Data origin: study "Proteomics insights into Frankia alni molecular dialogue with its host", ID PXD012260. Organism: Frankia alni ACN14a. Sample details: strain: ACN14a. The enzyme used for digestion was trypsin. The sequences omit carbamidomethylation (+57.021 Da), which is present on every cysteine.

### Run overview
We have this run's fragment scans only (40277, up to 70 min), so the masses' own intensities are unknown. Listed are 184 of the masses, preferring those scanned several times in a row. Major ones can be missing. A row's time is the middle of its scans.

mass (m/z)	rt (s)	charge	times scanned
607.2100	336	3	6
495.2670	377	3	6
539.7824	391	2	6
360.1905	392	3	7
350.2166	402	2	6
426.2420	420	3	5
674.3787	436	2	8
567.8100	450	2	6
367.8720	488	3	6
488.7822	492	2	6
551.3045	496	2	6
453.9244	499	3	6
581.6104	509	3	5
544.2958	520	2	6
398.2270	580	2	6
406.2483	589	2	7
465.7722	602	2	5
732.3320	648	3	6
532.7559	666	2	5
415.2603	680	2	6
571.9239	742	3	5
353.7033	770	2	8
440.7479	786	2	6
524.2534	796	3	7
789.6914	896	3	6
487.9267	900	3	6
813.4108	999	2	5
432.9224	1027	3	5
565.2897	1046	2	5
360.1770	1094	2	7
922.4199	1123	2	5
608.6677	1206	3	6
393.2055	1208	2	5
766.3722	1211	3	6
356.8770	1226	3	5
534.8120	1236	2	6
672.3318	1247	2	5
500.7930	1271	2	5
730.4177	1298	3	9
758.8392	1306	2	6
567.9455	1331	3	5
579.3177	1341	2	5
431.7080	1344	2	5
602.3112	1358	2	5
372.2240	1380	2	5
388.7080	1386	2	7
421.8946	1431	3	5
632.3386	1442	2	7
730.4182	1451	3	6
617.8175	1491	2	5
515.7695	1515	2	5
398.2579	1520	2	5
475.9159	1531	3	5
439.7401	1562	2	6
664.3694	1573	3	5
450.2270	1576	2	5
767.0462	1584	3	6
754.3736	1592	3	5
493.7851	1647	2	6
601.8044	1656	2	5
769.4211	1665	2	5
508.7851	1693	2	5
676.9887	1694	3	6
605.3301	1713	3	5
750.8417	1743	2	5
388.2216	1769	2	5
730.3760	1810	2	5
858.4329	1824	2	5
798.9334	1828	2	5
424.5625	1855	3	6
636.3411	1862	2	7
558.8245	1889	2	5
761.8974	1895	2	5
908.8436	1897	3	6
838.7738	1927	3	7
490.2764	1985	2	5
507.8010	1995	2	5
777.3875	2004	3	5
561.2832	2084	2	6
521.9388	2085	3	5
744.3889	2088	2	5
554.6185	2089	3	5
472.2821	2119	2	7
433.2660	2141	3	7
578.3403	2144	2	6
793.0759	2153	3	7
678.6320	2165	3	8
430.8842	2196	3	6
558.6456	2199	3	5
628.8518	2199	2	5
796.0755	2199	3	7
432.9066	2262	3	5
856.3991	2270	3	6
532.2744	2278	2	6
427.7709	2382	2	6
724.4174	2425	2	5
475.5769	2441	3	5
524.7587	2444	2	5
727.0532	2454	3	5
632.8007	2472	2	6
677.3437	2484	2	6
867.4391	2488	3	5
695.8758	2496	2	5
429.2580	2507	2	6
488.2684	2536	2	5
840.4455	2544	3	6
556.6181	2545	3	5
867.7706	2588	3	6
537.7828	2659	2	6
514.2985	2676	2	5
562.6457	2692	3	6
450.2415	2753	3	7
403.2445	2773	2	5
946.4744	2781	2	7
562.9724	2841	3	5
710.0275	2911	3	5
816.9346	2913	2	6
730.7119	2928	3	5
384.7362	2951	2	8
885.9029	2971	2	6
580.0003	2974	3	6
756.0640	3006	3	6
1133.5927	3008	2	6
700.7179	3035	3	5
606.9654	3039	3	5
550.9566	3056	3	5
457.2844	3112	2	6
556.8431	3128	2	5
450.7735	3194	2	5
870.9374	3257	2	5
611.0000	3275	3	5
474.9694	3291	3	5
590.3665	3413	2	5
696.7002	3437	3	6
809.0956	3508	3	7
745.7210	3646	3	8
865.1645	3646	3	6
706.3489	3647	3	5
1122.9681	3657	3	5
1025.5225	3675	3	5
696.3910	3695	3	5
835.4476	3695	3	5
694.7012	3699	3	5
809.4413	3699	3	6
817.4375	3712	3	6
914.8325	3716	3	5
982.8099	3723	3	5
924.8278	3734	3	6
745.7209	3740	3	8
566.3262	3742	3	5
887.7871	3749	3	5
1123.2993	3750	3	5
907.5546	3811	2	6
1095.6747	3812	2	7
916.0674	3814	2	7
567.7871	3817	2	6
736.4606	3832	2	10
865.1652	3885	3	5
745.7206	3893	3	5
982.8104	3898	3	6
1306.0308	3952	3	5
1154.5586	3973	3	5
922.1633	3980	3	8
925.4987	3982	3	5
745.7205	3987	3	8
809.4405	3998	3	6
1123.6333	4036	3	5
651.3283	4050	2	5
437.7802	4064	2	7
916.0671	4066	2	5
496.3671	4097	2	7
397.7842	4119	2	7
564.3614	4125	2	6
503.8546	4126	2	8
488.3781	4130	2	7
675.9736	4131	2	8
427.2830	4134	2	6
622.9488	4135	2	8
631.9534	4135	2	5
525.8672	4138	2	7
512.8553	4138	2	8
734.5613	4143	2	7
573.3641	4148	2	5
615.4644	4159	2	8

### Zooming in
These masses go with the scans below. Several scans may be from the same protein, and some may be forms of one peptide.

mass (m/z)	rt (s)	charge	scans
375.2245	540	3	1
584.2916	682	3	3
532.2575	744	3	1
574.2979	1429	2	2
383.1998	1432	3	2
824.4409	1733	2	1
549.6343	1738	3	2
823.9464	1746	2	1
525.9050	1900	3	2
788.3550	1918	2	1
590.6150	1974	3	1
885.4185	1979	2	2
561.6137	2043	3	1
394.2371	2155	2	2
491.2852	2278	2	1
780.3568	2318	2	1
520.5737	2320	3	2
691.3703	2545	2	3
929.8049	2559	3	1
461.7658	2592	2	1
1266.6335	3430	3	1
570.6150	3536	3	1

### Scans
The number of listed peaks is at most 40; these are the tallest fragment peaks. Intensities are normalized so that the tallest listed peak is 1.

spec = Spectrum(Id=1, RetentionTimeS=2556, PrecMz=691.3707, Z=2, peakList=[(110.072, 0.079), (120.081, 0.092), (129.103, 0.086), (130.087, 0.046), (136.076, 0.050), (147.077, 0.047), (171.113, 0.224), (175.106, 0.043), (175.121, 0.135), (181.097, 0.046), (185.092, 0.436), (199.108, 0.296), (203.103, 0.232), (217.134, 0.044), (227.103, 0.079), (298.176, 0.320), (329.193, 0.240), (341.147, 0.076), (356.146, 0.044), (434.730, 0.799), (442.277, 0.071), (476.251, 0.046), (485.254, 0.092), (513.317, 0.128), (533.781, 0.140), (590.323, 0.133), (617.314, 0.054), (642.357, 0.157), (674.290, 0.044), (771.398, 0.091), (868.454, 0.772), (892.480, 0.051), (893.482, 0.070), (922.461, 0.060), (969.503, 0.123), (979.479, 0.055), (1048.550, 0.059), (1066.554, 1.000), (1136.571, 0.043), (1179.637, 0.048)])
Possible peptides:
  TTLPTPEEALPGR (prob. 99%)
Source protein: Peptide methionine sulfoxide reductase MsrA (msrA, Q0RCK0)
Fragment ions: y1 at 175.121 | y3 at 329.193 | y4 at 442.277 | y5 at 513.317 | y6 at 642.357 | y7 at 771.398 | y8 at 868.454 | y8²⁺ at 434.730 | y9 at 969.503 | y9²⁺ at 485.254 | y10 at 1066.554 | y10²⁺ at 533.781 | y11 at 1179.637 | y11²⁺ at 590.323 | b2 at 203.103 | y9-H2O²⁺ at 476.251 | y10-H2O at 1048.550 | b2-H2O at 185.092 | b3-H2O at 298.176 | b9-H2O at 922.461 | a2 at 175.106 | internal PT-CO at 171.113 | internal PT-H2O at 181.097 | internal PT at 199.108 | internal PE at 227.103 | internal PEE at 356.146

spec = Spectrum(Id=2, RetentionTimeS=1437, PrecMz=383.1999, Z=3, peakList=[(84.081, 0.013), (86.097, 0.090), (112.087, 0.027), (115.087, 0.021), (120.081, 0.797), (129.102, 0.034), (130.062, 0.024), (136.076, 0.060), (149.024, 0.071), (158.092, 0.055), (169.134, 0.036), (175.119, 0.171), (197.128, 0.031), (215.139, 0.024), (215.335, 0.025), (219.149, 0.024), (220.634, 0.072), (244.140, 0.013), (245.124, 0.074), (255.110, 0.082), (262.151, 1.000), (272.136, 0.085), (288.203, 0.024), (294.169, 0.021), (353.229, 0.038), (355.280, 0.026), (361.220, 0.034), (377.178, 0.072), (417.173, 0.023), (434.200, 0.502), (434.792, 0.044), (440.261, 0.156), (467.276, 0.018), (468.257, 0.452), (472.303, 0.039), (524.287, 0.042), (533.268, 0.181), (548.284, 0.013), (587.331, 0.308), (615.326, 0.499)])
Possible peptides:
  DRPVFVGDSR (prob. 99%)
Source protein: Peptide methionine sulfoxide reductase MsrA (msrA, Q0RCK0)
Fragment ions: y1 at 175.119 | y2 at 262.151 | y3 at 377.178 | y4 at 434.200 | y5 at 533.268 | b2 at 272.136 | b4 at 468.257 | b5 at 615.326 | y1-NH3 at 158.092 | y2-NH3 at 245.124 | y4-NH3 at 417.173 | b2-NH3 at 255.110 | a2 at 244.140 | a4 at 440.261 | a5 at 587.331 | internal PV-CO at 169.134 | internal PV at 197.128 | internal RPV at 353.229 | immonium R-NH3 at 112.087 | immonium F at 120.081

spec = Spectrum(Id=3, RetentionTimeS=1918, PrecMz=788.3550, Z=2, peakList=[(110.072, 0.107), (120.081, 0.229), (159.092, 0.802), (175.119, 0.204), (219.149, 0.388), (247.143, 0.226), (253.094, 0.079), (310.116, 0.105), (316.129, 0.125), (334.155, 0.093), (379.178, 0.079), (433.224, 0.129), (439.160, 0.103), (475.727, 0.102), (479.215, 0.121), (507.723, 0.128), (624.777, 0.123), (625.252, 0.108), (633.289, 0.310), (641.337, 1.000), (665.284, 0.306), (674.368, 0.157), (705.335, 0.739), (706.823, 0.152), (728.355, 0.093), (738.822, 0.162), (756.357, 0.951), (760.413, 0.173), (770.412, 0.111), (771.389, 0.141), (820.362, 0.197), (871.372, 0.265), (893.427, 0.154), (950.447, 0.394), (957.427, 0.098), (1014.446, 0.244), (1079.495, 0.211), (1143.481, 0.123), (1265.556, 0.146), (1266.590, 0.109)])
Possible peptides:
  VFWEGHDPTQGM(ox)R (prob. 99%)
Source protein: Peptide methionine sulfoxide reductase MsrA (msrA, Q0RCK0)
Fragment ions: y1 at 175.119 | y3 at 379.178 | y6 at 705.335 | y7 at 820.362 | y8 at 957.427 | y8²⁺ at 479.215 | y9 at 1014.446 | y9²⁺ at 507.723 | y10 at 1143.481 | y11²⁺ at 665.284 | y12²⁺ at 738.822 | b2 at 247.143 | b3 at 433.224 | b6 at 756.357 | b7 at 871.372 | y6-CH4SO at 641.337 | y8-CH4SO at 893.427 | y9-CH4SO at 950.447 | y9-CH4SO²⁺ at 475.727 | y11-CH4SO²⁺ at 633.289 | y12-CH4SO²⁺ at 706.823 | a2 at 219.149 | a6 at 728.355 | internal HD at 253.094 | internal GHD at 310.116 | internal WE at 316.129 | internal FW at 334.155 | internal EGHD at 439.160 | immonium H at 110.072 | immonium F at 120.081 | immonium W at 159.092

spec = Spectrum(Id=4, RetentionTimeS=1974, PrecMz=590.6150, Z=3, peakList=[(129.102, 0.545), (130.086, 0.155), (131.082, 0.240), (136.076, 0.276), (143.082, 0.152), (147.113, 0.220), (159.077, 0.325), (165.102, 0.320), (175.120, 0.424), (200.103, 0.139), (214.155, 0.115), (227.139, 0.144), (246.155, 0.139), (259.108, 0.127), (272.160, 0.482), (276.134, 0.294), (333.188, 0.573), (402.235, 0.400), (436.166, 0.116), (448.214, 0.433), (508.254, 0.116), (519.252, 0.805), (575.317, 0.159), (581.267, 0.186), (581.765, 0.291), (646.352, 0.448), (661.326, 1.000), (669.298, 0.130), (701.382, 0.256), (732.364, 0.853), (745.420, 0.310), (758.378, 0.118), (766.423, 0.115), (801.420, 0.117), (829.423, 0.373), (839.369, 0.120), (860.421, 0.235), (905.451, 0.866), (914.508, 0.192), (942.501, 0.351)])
Possible peptides:
  SAIYTTSDAQAAAADASR (prob. 99%)
Source protein: Peptide methionine sulfoxide reductase MsrA (msrA, Q0RCK0)
Fragment ions: y1 at 175.120 | y3 at 333.188 | y4 at 448.214 | y5 at 519.252 | y7 at 661.326 | y8 at 732.364 | y9 at 860.421 | b2 at 159.077 | b3 at 272.160 | a2 at 131.082 | internal AA at 143.082 | internal AQ at 200.103 | immonium Y at 136.076
Probable second peptide in the scan: RGGIDATSAIKEAVPSAK, 3+, precursor 591.00. Ions: y1 at 147.113 | y4 at 402.235 | y7 at 701.382 | b8 at 758.378 | b10 at 942.501

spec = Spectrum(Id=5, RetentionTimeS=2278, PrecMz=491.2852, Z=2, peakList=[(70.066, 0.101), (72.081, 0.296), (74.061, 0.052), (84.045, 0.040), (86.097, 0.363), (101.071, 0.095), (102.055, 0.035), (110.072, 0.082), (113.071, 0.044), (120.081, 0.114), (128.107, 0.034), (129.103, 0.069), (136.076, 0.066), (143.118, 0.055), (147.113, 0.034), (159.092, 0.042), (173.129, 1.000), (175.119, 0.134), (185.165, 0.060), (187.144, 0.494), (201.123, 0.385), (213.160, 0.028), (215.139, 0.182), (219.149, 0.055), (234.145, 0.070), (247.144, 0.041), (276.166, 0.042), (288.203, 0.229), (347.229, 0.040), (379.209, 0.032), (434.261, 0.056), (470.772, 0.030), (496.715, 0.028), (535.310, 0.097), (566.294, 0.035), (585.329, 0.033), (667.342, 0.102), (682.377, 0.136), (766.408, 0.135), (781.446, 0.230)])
Possible peptides:
  TVVFTSLSK (prob. 99%)
Source protein: ATP-dependent helicase (FRAAL3782, Q0RJ87)
Fragment ions: y1 at 147.113 | y2 at 234.145 | y3 at 347.229 | y4 at 434.261 | y5 at 535.310 | y6 at 682.377 | y7 at 781.446 | b2 at 201.123 | y1-H2O at 129.103 | a1 at 74.061 | a2 at 173.129 | internal VF-CO at 219.149 | internal VF at 247.144 | immonium V at 72.081 | immonium L/I at 86.097 | immonium F at 120.081

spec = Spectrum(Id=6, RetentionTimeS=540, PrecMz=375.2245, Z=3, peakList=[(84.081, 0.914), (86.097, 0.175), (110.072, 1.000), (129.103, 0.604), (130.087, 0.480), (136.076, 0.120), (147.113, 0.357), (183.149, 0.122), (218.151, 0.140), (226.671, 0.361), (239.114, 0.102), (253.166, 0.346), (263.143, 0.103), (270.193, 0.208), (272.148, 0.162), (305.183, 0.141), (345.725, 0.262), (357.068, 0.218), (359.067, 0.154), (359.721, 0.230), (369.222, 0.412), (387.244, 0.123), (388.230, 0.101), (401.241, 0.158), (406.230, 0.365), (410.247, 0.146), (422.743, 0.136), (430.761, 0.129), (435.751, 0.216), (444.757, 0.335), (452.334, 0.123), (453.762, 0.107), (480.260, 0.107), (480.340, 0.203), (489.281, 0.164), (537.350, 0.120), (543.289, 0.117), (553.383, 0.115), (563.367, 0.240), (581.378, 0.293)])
Possible peptides:
  LRPITHTSAK (prob. 99%)
Source protein: Glucose-1-phosphate thymidylyltransferase (dTDP-glucose synthase) (dTDP-glucose pyrophosphorylase) (Sugar-nucleotidylation enzyme) (FRAAL1228, Q0RRD1)
Fragment ions: y1 at 147.113 | y2 at 218.151 | y3 at 305.183 | y4 at 406.230 | y5 at 543.289 | y5²⁺ at 272.148 | b2 at 270.193 | b5 at 581.378 | b6²⁺ at 359.721 | b7²⁺ at 410.247 | b8²⁺ at 453.762 | b9²⁺ at 489.281 | y1-H2O at 129.103 | y1-NH3 at 130.087 | y5-H2O²⁺ at 263.143 | b2-NH3 at 253.166 | b5-H2O at 563.367 | b7-H2O²⁺ at 401.241 | b8-H2O²⁺ at 444.757 | a5 at 553.383 | prec-H2O³⁺ at 369.222 | internal TH at 239.114 | immonium K-NH3 at 84.081 | immonium L/I at 86.097 | immonium H at 110.072

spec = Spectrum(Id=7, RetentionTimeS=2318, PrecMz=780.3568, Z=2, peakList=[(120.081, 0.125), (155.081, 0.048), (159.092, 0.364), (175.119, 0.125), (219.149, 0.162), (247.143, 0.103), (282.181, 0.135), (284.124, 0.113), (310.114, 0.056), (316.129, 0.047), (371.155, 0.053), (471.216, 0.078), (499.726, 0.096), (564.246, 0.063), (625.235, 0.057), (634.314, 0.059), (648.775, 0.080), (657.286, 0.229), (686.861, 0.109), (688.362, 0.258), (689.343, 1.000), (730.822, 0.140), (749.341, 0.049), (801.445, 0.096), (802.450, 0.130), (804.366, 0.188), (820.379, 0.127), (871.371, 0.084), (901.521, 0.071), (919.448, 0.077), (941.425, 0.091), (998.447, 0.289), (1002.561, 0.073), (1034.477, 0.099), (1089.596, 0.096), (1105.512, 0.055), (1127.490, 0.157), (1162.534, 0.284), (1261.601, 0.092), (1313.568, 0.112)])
Compared with scan 3, this peptide measures about 16.00 Da lighter. The peaks in common include scan 3's b2, b7 and y1. Shifted by that mass, divided by the ion's charge: that scan's y6 to 689.343, y7 to 804.366, y8 to 941.425, y8²⁺ to 471.216, y9 to 998.447.
Possible peptides:
  VFWEGHDPTQGMR (prob. 99%)
Source protein: Peptide methionine sulfoxide reductase MsrA (msrA, Q0RCK0)
Fragment ions: y1 at 175.119 | y6 at 689.343 | y7 at 804.366 | y8 at 941.425 | y8²⁺ at 471.216 | y9 at 998.447 | y9²⁺ at 499.726 | y10 at 1127.490 | y10²⁺ at 564.246 | y11 at 1313.568 | y11²⁺ at 657.286 | y12²⁺ at 730.822 | b2 at 247.143 | b7 at 871.371 | y11-NH3²⁺ at 648.775 | a2 at 219.149 | internal GHD at 310.114 | internal WE at 316.129 | immonium F at 120.081 | immonium W at 159.092

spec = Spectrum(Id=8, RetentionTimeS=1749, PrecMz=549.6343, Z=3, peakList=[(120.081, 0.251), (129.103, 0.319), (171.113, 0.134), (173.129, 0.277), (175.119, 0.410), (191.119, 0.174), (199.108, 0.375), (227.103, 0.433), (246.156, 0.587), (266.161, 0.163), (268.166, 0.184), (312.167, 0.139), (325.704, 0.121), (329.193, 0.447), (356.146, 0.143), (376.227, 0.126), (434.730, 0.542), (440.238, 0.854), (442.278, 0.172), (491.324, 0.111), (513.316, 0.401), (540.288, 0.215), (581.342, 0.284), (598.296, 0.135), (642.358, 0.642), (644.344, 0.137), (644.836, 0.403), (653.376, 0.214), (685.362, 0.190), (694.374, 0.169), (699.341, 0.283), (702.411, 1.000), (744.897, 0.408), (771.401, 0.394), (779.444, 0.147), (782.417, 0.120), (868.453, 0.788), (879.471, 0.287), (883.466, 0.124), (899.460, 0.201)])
Against scan 1, this peptide measures about 265.15 Da heavier. Shared peaks include that scan's y1, y3, y4, y5, y6, y7, y8 and y8²⁺.
Possible peptides:
  HKTTLPTPEEALPGR (prob. 99%)
Source protein: Peptide methionine sulfoxide reductase MsrA (msrA, Q0RCK0)
Fragment ions: y1 at 175.119 | y3 at 329.193 | y4 at 442.278 | y5 at 513.316 | y6 at 642.358 | y7 at 771.401 | y8 at 868.453 | y8²⁺ at 434.730 | b2 at 266.161 | b5 at 581.342 | b7 at 779.444 | y3-NH3 at 312.167 | internal LPG at 268.166 | internal PEE at 356.146

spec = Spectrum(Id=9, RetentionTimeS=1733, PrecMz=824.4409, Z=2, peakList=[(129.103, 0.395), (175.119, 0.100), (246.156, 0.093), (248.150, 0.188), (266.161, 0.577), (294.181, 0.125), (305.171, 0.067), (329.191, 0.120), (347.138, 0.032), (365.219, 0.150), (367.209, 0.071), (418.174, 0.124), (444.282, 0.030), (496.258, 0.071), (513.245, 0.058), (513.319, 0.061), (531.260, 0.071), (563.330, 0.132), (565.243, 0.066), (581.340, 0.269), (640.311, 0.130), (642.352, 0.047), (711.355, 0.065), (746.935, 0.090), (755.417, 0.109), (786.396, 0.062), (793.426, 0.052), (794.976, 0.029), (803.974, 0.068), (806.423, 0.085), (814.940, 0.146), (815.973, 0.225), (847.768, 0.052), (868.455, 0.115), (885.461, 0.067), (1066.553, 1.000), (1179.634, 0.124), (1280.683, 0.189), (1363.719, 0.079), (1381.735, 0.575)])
Possible peptides:
  HKTTLPTPEEALPGR via the M+1 peak (prob. 90%)
Source protein: Peptide methionine sulfoxide reductase MsrA (msrA, Q0RCK0)
Fragment ions: y1 at 175.119 | y3 at 329.191 | y5 at 513.319 | y6 at 642.352 | y8 at 868.455 | y10 at 1066.553 | y11 at 1179.634 | y12 at 1280.683 | y13 at 1381.735 | y14²⁺ at 755.417 | b2 at 266.161 | b3 at 367.209 | b5 at 581.340 | y13-H2O at 1363.719 | b2-H2O at 248.150 | b5-H2O at 563.330 | prec-H2O²⁺ at 814.940 | internal KTTL at 444.282

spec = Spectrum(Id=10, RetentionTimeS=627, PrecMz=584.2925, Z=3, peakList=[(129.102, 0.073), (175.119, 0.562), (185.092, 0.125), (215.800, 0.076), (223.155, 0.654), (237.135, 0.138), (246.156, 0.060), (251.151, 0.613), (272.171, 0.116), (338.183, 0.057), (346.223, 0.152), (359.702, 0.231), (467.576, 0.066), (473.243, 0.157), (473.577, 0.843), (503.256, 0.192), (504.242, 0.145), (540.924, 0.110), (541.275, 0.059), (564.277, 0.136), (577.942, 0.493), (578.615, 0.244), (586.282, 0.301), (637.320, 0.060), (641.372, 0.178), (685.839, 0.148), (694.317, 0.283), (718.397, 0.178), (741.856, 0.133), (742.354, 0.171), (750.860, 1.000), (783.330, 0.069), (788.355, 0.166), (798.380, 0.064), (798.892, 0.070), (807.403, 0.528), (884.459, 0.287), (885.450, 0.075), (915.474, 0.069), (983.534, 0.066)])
Possible peptides:
  HLLTDNHSDSATQRR (prob. 90%)
Source protein: ATP-dependent helicase (FRAAL3782, Q0RJ87)
Fragment ions: y1 at 175.119 | y6 at 718.397 | y6²⁺ at 359.702 | y10²⁺ at 586.282 | y12²⁺ at 694.317 | y13²⁺ at 750.860 | y14²⁺ at 807.403 | b2 at 251.151 | y13-H2O²⁺ at 741.856 | y13-NH3²⁺ at 742.354 | y14-NH3²⁺ at 798.892 | b3-H2O at 346.223 | a2 at 223.155 | prec-NH3³⁺ at 578.615

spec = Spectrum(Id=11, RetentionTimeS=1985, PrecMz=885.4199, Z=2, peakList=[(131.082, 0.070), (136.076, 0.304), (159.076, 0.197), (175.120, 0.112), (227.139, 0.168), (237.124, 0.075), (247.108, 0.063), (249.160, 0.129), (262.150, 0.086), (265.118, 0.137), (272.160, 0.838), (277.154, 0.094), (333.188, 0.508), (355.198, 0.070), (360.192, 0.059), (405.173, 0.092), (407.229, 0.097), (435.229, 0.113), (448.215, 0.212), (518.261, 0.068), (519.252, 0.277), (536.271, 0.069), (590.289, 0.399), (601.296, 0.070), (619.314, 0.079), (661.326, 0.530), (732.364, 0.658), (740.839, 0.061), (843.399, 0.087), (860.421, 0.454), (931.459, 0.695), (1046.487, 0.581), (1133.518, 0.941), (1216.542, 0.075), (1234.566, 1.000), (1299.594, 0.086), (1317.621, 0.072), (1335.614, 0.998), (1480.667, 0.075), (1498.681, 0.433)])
Same neutral mass as scan 4, in a different charge state and at about the same time. Shared peaks include that scan's b3, y1, y3, y4, y5, y7, y8 and y9.
Possible peptides:
  SAIYTTSDAQAAAADASR (prob. 99%)
Source protein: Peptide methionine sulfoxide reductase MsrA (msrA, Q0RCK0)
Fragment ions: y1 at 175.120 | y2 at 262.150 | y3 at 333.188 | y4 at 448.215 | y5 at 519.252 | y6 at 590.289 | y7 at 661.326 | y8 at 732.364 | y9 at 860.421 | y10 at 931.459 | y11 at 1046.487 | y12 at 1133.518 | y13 at 1234.566 | y14 at 1335.614 | y15 at 1498.681 | b2 at 159.076 | b3 at 272.160 | b5 at 536.271 | y9-NH3 at 843.399 | y15-H2O at 1480.667 | y15-H2O²⁺ at 740.839 | b5-H2O at 518.261 | b6-H2O at 619.314 | a2 at 131.082 | internal YT-CO at 237.124 | internal YT-H2O at 247.108 | internal IY-CO at 249.160 | internal YT at 265.118 | internal IY at 277.154 | immonium Y at 136.076

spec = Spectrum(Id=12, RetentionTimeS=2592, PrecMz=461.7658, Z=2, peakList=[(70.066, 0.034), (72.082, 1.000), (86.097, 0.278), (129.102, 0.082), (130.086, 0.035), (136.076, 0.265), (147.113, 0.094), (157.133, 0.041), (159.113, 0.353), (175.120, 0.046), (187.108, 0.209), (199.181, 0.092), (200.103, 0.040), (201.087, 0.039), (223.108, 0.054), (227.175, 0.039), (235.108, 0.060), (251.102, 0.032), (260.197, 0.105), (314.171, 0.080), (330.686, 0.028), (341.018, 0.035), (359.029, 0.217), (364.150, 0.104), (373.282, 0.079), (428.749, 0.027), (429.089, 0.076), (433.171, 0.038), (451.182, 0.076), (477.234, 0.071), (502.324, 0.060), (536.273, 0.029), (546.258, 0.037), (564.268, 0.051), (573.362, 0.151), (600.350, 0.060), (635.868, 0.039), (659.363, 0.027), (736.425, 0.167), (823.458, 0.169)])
Possible peptides:
  VSYAELLK (prob. 99%)
Source protein: Peptide methionine sulfoxide reductase MsrA (msrA, Q0RCK0)
Fragment ions: y1 at 147.113 | y2 at 260.197 | y3 at 373.282 | y4 at 502.324 | y5 at 573.362 | y6 at 736.425 | y7 at 823.458 | b2 at 187.108 | y1-H2O at 129.102 | y1-NH3 at 130.086 | a2 at 159.113 | internal LL-CO at 199.181 | internal AE at 201.087 | internal SY-CO at 223.108 | internal LL at 227.175 | internal YA at 235.108 | internal SY at 251.102 | internal AEL at 314.171 | internal YAE at 364.150 | internal SYAE at 451.182 | internal YAEL at 477.234 | immonium V at 72.082 | immonium L/I at 86.097 | immonium Y at 136.076

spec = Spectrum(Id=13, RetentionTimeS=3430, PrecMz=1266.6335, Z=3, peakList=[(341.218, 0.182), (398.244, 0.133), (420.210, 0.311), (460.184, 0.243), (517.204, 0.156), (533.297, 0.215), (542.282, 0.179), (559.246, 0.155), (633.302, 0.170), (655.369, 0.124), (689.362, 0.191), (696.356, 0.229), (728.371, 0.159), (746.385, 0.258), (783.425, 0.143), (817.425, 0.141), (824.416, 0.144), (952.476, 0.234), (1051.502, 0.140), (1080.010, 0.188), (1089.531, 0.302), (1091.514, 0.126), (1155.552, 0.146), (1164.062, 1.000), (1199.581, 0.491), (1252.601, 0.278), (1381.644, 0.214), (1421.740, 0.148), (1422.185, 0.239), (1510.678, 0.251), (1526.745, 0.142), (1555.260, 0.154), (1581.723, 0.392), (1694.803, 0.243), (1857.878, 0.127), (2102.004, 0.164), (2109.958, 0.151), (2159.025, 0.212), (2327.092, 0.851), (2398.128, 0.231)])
Possible peptides:
  VLQGAGYGPITTEIAPAGPFYLAEEYHQQYLSDAK (prob. 99%)
Source protein: Peptide methionine sulfoxide reductase MsrA (msrA, Q0RCK0)
Fragment ions: y4 at 420.210 | y5 at 533.297 | y6 at 696.356 | y7 at 824.416 | y8 at 952.476 | y9 at 1089.531 | y10 at 1252.601 | y11 at 1381.644 | y12 at 1510.678 | y13 at 1581.723 | y14 at 1694.803 | y15 at 1857.878 | y17 at 2102.004 | y17²⁺ at 1051.502 | y18 at 2159.025 | y18²⁺ at 1080.010 | y20 at 2327.092 | y20²⁺ at 1164.062 | y21 at 2398.128 | y21²⁺ at 1199.581 | y27²⁺ at 1526.745 | y28²⁺ at 1555.260 | b3 at 341.218 | b4 at 398.244 | b7 at 689.362 | b8 at 746.385 | y20-NH3²⁺ at 1155.552 | b8-H2O at 728.371 | internal PITTE at 542.282 | internal PAGPFY at 633.302 | internal PITTEI at 655.369

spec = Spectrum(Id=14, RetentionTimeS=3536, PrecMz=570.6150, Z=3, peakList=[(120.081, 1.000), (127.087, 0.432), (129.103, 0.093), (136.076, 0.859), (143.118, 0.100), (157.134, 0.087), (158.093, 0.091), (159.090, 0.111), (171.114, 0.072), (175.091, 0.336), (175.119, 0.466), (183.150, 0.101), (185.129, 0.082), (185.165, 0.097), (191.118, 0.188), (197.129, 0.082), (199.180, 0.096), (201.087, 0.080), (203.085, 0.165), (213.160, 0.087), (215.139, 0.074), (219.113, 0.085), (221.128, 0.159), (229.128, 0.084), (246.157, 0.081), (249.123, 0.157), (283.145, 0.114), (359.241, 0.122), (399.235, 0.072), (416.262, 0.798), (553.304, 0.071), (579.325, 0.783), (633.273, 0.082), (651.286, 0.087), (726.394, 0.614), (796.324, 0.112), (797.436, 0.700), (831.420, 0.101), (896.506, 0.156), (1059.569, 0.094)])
Possible peptides:
  AMTFAEYVAFYGLAR (prob. 99%)
Source protein: ATP-dependent helicase (FRAAL3782, Q0RJ87)
Fragment ions: y1 at 175.119 | y2 at 246.157 | y3 at 359.241 | y4 at 416.262 | y5 at 579.325 | y6 at 726.394 | y7 at 797.436 | y8 at 896.506 | y9 at 1059.569 | b2 at 203.085 | b6 at 651.286 | y1-NH3 at 158.093 | y2-NH3 at 229.128 | y4-NH3 at 399.235 | b6-H2O at 633.273 | a2 at 175.091 | internal VA-CO at 143.118 | internal LA-CO at 157.134 | internal VA at 171.114 | internal LA at 185.129 | internal FA-CO at 191.118 | internal AE at 201.087 | internal FA at 219.113 | internal TF-CO at 221.128 | internal TF at 249.123 | immonium F at 120.081 | immonium Y at 136.076

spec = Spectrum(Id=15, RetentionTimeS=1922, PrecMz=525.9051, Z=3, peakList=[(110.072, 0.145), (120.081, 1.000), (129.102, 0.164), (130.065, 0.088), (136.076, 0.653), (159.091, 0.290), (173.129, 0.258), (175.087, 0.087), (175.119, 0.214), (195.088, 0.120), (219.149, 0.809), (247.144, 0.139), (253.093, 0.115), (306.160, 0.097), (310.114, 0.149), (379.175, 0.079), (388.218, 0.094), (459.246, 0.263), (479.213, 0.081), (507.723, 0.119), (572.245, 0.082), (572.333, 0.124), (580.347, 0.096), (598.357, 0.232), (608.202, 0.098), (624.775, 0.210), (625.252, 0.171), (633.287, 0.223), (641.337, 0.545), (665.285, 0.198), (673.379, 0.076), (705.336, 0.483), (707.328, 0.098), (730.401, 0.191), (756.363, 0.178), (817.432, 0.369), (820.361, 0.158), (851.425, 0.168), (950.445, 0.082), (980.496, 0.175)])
Same neutral mass as scan 3, in a different charge state and at about the same time. The peaks in common include scan 3's b2, y1, y3, y6, y7, y8²⁺, y9²⁺ and y11²⁺.
Possible peptides:
  VFWEGHDPTQGM(ox)R (prob. 99%)
Source protein: Peptide methionine sulfoxide reductase MsrA (msrA, Q0RCK0)
Fragment ions: y1 at 175.119 | y3 at 379.175 | y6 at 705.336 | y7 at 820.361 | y8²⁺ at 479.213 | y9²⁺ at 507.723 | y10²⁺ at 572.245 | y11²⁺ at 665.285 | b2 at 247.144 | y6-CH4SO at 641.337 | y7-CH4SO at 756.363 | y9-CH4SO at 950.445 | y11-CH4SO²⁺ at 633.287 | a2 at 219.149 | internal GH at 195.088 | internal HD at 253.093 | internal GHD at 310.114 | immonium H at 110.072 | immonium F at 120.081 | immonium W at 159.091
Probable second peptide in the scan: KTGTPLYSGTIFHR, 3+, precursor 526.62. Ions: b4 at 388.218 | y3 at 459.246 | y4 at 572.333 | b6 at 598.357 | y5 at 673.379 | y6 at 730.401 | y7 at 817.432 | y8 at 980.496

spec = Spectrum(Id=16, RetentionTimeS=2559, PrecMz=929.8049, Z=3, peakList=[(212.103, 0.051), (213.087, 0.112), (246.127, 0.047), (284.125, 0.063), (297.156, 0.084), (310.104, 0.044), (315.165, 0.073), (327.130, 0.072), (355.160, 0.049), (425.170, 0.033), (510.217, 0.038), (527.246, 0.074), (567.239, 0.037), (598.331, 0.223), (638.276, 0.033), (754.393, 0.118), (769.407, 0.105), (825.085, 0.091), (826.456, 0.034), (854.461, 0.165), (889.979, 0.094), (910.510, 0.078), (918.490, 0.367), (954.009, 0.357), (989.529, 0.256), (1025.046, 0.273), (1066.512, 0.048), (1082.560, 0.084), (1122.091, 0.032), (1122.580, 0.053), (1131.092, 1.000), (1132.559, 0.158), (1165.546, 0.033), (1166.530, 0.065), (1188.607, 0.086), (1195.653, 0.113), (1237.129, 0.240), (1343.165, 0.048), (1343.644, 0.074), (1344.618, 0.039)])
Possible peptides:
  LSNPDPDAAAGAGLGAVDERPPAVTGNVR (prob. 90%)
Source protein: ATP-dependent helicase (FRAAL3782, Q0RJ87)
Fragment ions: y9 at 910.510 | y11 at 1195.653 | y11²⁺ at 598.331 | y15²⁺ at 769.407 | y17²⁺ at 854.461 | y18²⁺ at 889.979 | y19²⁺ at 918.490 | y20²⁺ at 954.009 | y21²⁺ at 989.529 | y22²⁺ at 1025.046 | y23²⁺ at 1082.560 | y24²⁺ at 1131.092 | y25²⁺ at 1188.607 | y26²⁺ at 1237.129 | y26³⁺ at 825.085 | b3 at 315.165 | b5 at 527.246 | y24-NH3²⁺ at 1122.580 | b3-H2O at 297.156 | b5-NH3 at 510.217 | internal NP at 212.103 | internal PD at 213.087 | internal PDA at 284.125 | internal NPD at 327.130 | internal PDAA at 355.160 | internal PDPD at 425.170 | internal PDPDAA at 567.239

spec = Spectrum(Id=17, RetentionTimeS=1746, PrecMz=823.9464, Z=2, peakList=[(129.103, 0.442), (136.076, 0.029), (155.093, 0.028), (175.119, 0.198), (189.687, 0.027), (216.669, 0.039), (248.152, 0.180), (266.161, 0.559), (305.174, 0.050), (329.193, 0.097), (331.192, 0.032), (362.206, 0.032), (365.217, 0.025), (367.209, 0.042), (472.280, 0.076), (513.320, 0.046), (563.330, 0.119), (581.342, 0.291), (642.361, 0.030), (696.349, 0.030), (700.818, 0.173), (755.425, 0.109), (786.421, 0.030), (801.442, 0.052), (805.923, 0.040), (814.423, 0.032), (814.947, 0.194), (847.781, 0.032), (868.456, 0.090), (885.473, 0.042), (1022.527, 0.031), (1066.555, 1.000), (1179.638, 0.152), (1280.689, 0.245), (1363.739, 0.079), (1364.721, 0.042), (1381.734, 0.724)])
The same neutral mass as scan 8, at another charge and at about the same time. Recurring here: scan 8's b2, b5, y1, y3, y5, y6 and y8.
Possible peptides:
  HKTTLPTPEEALPGR (prob. 99%)
Source protein: Peptide methionine sulfoxide reductase MsrA (msrA, Q0RCK0)
Fragment ions: y1 at 175.119 | y3 at 329.193 | y5 at 513.320 | y6 at 642.361 | y8 at 868.456 | y10 at 1066.555 | y11 at 1179.638 | y12 at 1280.689 | y13 at 1381.734 | y14²⁺ at 755.425 | b2 at 266.161 | b3 at 367.209 | b5 at 581.342 | y13-H2O at 1363.739 | y13-NH3 at 1364.721 | b2-H2O at 248.152 | b5-H2O at 563.330 | prec-H2O²⁺ at 814.947

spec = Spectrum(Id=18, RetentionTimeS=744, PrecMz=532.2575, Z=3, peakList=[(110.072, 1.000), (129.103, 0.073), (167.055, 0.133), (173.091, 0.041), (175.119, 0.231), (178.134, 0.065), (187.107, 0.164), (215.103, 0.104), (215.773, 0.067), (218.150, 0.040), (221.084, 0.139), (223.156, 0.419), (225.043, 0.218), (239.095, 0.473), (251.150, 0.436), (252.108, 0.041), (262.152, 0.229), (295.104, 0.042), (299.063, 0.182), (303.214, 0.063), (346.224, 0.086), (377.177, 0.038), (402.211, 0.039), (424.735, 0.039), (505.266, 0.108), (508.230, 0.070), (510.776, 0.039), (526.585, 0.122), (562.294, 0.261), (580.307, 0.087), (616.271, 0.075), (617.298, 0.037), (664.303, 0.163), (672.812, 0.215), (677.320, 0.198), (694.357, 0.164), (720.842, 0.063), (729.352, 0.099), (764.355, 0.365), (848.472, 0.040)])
Compared with scan 10, the neutral mass is about 156.10 Da lighter. The peaks in common include scan 10's b2 and y1. Shifted by that mass, divided by the ion's charge: that scan's y6 to 562.294 (y5 here), y10²⁺ to 508.230 (y9²⁺ here), y12²⁺ to 616.271 (y11²⁺ here), y13²⁺ to 672.812 (y12²⁺ here), y14²⁺ to 729.352 (y13²⁺ here).
Possible peptides:
  HLLTDNHSDSATQR (prob. 99%)
Source protein: ATP-dependent helicase (FRAAL3782, Q0RJ87)
Fragment ions: y1 at 175.119 | y5 at 562.294 | y6 at 677.320 | y7 at 764.355 | y9²⁺ at 508.230 | y11²⁺ at 616.271 | y12²⁺ at 672.812 | y13²⁺ at 729.352 | b2 at 251.150 | b5 at 580.307 | b6 at 694.357 | y12-NH3²⁺ at 664.303 | y13-NH3²⁺ at 720.842 | b3-H2O at 346.224 | a2 at 223.156 | prec-NH3³⁺ at 526.585 | internal AT at 173.091 | internal NH at 252.108 | immonium H at 110.072

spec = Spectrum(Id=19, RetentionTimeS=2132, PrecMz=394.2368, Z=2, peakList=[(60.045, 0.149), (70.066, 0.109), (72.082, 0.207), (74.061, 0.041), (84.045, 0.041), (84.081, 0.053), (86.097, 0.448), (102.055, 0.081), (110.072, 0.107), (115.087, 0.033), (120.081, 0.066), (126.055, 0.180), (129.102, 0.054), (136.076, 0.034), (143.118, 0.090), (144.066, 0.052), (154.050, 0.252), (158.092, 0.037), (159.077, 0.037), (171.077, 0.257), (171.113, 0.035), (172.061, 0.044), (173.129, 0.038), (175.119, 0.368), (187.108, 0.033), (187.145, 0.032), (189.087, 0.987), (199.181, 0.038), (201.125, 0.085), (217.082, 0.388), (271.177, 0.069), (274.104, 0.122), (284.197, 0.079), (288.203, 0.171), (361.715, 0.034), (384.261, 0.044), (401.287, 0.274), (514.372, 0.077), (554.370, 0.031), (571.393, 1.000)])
Possible peptides:
  SEGLLLR (prob. 99%)
Source protein: ATP-dependent helicase (FRAAL3782, Q0RJ87)
Fragment ions: y1 at 175.119 | y2 at 288.203 | y3 at 401.287 | y4 at 514.372 | y5 at 571.393 | b2 at 217.082 | b3 at 274.104 | y1-NH3 at 158.092 | y2-NH3 at 271.177 | y3-NH3 at 384.261 | y5-NH3 at 554.370 | a1 at 60.045 | a2 at 189.087 | internal GL-CO at 143.118 | internal GL at 171.113 | internal GLL at 284.197 | immonium E-H2O at 84.045 | immonium L/I at 86.097 | immonium E at 102.055

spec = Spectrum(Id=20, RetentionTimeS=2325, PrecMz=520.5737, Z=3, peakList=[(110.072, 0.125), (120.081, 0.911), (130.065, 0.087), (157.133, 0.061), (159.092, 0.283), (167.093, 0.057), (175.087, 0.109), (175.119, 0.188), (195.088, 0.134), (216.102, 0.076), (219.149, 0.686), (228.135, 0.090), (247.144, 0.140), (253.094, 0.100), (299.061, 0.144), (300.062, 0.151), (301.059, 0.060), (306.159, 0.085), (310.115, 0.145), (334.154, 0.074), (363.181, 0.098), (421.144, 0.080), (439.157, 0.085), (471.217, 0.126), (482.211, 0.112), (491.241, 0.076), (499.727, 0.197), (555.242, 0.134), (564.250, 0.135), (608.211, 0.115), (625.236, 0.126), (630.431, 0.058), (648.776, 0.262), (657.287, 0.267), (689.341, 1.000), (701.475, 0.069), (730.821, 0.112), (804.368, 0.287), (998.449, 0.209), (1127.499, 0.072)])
Same neutral mass as scan 7, at another charge and at about the same time. Shared peaks include that scan's y7, y8²⁺, y9, y9²⁺, y10, y10²⁺, y11²⁺ and y12²⁺.
Possible peptides:
  VFWEGHDPTQGMR (prob. 99%)
Source protein: Peptide methionine sulfoxide reductase MsrA (msrA, Q0RCK0)
Fragment ions: y1 at 175.119 | y2 at 306.159 | y3 at 363.181 | y4 at 491.241 | y6 at 689.341 | y7 at 804.368 | y8²⁺ at 471.217 | y9 at 998.449 | y9²⁺ at 499.727 | y10 at 1127.499 | y10²⁺ at 564.250 | y11²⁺ at 657.287 | y12²⁺ at 730.821 | b2 at 247.144 | y10-H2O²⁺ at 555.242 | y11-NH3²⁺ at 648.776 | a2 at 219.149 | internal GH-CO at 167.093 | internal GH at 195.088 | internal HD at 253.094 | internal GHD at 310.115 | internal FW at 334.154 | internal EGHD at 439.157 | immonium H at 110.072 | immonium F at 120.081 | immonium W at 159.092

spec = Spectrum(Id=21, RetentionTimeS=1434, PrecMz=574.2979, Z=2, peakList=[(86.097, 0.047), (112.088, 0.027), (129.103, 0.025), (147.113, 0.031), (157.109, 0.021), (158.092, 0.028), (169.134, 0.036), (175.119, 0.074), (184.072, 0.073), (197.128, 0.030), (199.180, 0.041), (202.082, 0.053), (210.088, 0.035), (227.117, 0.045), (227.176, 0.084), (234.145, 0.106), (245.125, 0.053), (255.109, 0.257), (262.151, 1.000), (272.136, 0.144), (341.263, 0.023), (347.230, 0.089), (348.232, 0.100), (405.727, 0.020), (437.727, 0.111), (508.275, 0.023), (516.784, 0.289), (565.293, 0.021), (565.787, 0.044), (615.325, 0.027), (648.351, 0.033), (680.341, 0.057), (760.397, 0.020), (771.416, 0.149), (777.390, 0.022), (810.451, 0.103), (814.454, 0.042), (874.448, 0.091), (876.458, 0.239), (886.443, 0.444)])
Same neutral mass as scan 2, in a different charge state and at about the same time. The peaks in common include that scan's b2, b5, y1 and y2.
Possible peptides:
  DRPVFVGDSR (prob. 99%)
Source protein: Peptide methionine sulfoxide reductase MsrA (msrA, Q0RCK0)
Fragment ions: y1 at 175.119 | y2 at 262.151 | y6 at 680.341 | y8 at 876.458 | y9²⁺ at 516.784 | b2 at 272.136 | b5 at 615.325 | b7 at 771.416 | b8 at 886.443 | y1-H2O at 157.109 | y1-NH3 at 158.092 | y2-NH3 at 245.125 | y9-NH3²⁺ at 508.275 | b2-NH3 at 255.109 | prec-H2O²⁺ at 565.293 | prec-NH3²⁺ at 565.787 | internal PV-CO at 169.134 | internal PV at 197.128 | immonium R-NH3 at 112.088

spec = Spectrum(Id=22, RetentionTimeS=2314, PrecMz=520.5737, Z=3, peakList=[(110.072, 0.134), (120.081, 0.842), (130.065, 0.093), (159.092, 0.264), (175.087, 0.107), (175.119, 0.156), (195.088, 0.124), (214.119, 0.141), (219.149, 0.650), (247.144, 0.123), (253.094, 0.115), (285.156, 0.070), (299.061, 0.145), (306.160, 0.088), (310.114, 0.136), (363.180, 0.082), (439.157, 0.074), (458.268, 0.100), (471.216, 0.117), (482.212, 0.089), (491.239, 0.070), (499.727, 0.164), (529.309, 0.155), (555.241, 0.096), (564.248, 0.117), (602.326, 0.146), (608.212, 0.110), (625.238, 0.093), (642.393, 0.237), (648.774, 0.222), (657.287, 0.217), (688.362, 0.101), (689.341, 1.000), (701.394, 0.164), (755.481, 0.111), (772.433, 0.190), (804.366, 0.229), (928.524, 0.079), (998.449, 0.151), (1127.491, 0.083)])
Same precursor as scan 20 and at about the same time. Shared peaks include that scan's y6, y7, y8²⁺, y9, y9²⁺, y10, y10²⁺ and y11²⁺.
Possible peptides:
  VFWEGHDPTQGMR (prob. 99%)
Source protein: Peptide methionine sulfoxide reductase MsrA (msrA, Q0RCK0)
Fragment ions: y1 at 175.119 | y2 at 306.160 | y3 at 363.180 | y4 at 491.239 | y6 at 689.341 | y7 at 804.366 | y8²⁺ at 471.216 | y9 at 998.449 | y9²⁺ at 499.727 | y10 at 1127.491 | y10²⁺ at 564.248 | y11²⁺ at 657.287 | b2 at 247.144 | y10-H2O²⁺ at 555.241 | y11-NH3²⁺ at 648.774 | a2 at 219.149 | internal GH at 195.088 | internal HD at 253.094 | internal GHD at 310.114 | internal EGHD at 439.157 | immonium H at 110.072 | immonium F at 120.081 | immonium W at 159.092

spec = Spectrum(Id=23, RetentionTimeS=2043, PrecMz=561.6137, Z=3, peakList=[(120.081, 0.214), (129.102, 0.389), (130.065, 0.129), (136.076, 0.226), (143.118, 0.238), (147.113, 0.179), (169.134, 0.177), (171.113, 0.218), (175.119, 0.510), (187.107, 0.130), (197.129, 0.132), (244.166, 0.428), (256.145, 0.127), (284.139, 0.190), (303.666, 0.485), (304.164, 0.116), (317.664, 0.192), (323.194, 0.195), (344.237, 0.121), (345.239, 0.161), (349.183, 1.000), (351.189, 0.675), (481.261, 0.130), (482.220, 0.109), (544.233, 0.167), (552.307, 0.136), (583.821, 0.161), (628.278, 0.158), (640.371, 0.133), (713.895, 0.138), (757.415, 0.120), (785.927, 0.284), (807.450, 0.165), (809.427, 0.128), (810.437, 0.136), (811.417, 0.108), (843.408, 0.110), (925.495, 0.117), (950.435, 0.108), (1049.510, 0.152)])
Possible peptides:
  RGHPWVDDYELAPK (prob. 99%)
Source protein: ATP-dependent helicase (FRAAL3782, Q0RJ87)
Fragment ions: y1 at 147.113 | y2 at 244.166 | y9 at 1049.510 | b3 at 351.189 | b5²⁺ at 317.664 | b8²⁺ at 482.220 | b10²⁺ at 628.278 | y1-H2O at 129.102 | a3 at 323.194 | immonium Y at 136.076

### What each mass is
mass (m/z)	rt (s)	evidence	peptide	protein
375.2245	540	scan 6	LRPITHTSAK	Glucose-1-phosphate thymidylyltransferase (dTDP-glucose synthase) (dTDP-glucose pyrophosphorylase) (Sugar-nucleotidylation enzyme) (Q0RRD1)
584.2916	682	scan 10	HLLTDNHSDSATQRR	ATP-dependent helicase (Q0RJ87)
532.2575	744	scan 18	HLLTDNHSDSATQR	ATP-dependent helicase (Q0RJ87)
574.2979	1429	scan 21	DRPVFVGDSR	msrA
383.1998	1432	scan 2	DRPVFVGDSR	msrA
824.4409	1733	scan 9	HKTTLPTPEEALPGR via the M+1 peak	msrA
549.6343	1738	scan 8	HKTTLPTPEEALPGR	msrA
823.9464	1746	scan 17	HKTTLPTPEEALPGR	msrA
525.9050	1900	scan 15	VFWEGHDPTQGM(ox)R	msrA
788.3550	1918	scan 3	VFWEGHDPTQGM(ox)R	msrA
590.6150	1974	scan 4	SAIYTTSDAQAAAADASR	msrA
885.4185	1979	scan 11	SAIYTTSDAQAAAADASR	msrA
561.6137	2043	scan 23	RGHPWVDDYELAPK	ATP-dependent helicase (Q0RJ87)
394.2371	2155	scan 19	SEGLLLR	ATP-dependent helicase (Q0RJ87)
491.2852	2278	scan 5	TVVFTSLSK	ATP-dependent helicase (Q0RJ87)
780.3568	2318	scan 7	VFWEGHDPTQGMR	msrA
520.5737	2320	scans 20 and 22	VFWEGHDPTQGMR	msrA
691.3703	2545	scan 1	TTLPTPEEALPGR	msrA
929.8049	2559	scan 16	LSNPDPDAAAGAGLGAVDERPPAVTGNVR	ATP-dependent helicase (Q0RJ87)
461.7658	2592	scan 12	VSYAELLK	msrA
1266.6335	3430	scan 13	VLQGAGYGPITTEIAPAGPFYLAEEYHQQYLSDAK	msrA
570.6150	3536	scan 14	AMTFAEYVAFYGLAR	ATP-dependent helicase (Q0RJ87)

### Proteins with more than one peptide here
- Scans 1, 2, 3, 4, 7, 8, 9, 11, 12, 13, 15, 17, 20, 21 and 22: 7 peptides of Peptide methionine sulfoxide reductase MsrA (msrA, Q0RCK0). These scans cover residues 9-33, 112-132, 143-160 and 166-200 of its 233 residues.
- Scans 5, 10, 14, 16, 18, 19 and 23: 7 peptides of ATP-dependent helicase (FRAAL3782, Q0RJ87). These scans cover residues 344-352, 467-481, 616-629, 639-660 and 707-735 of its 878 residues.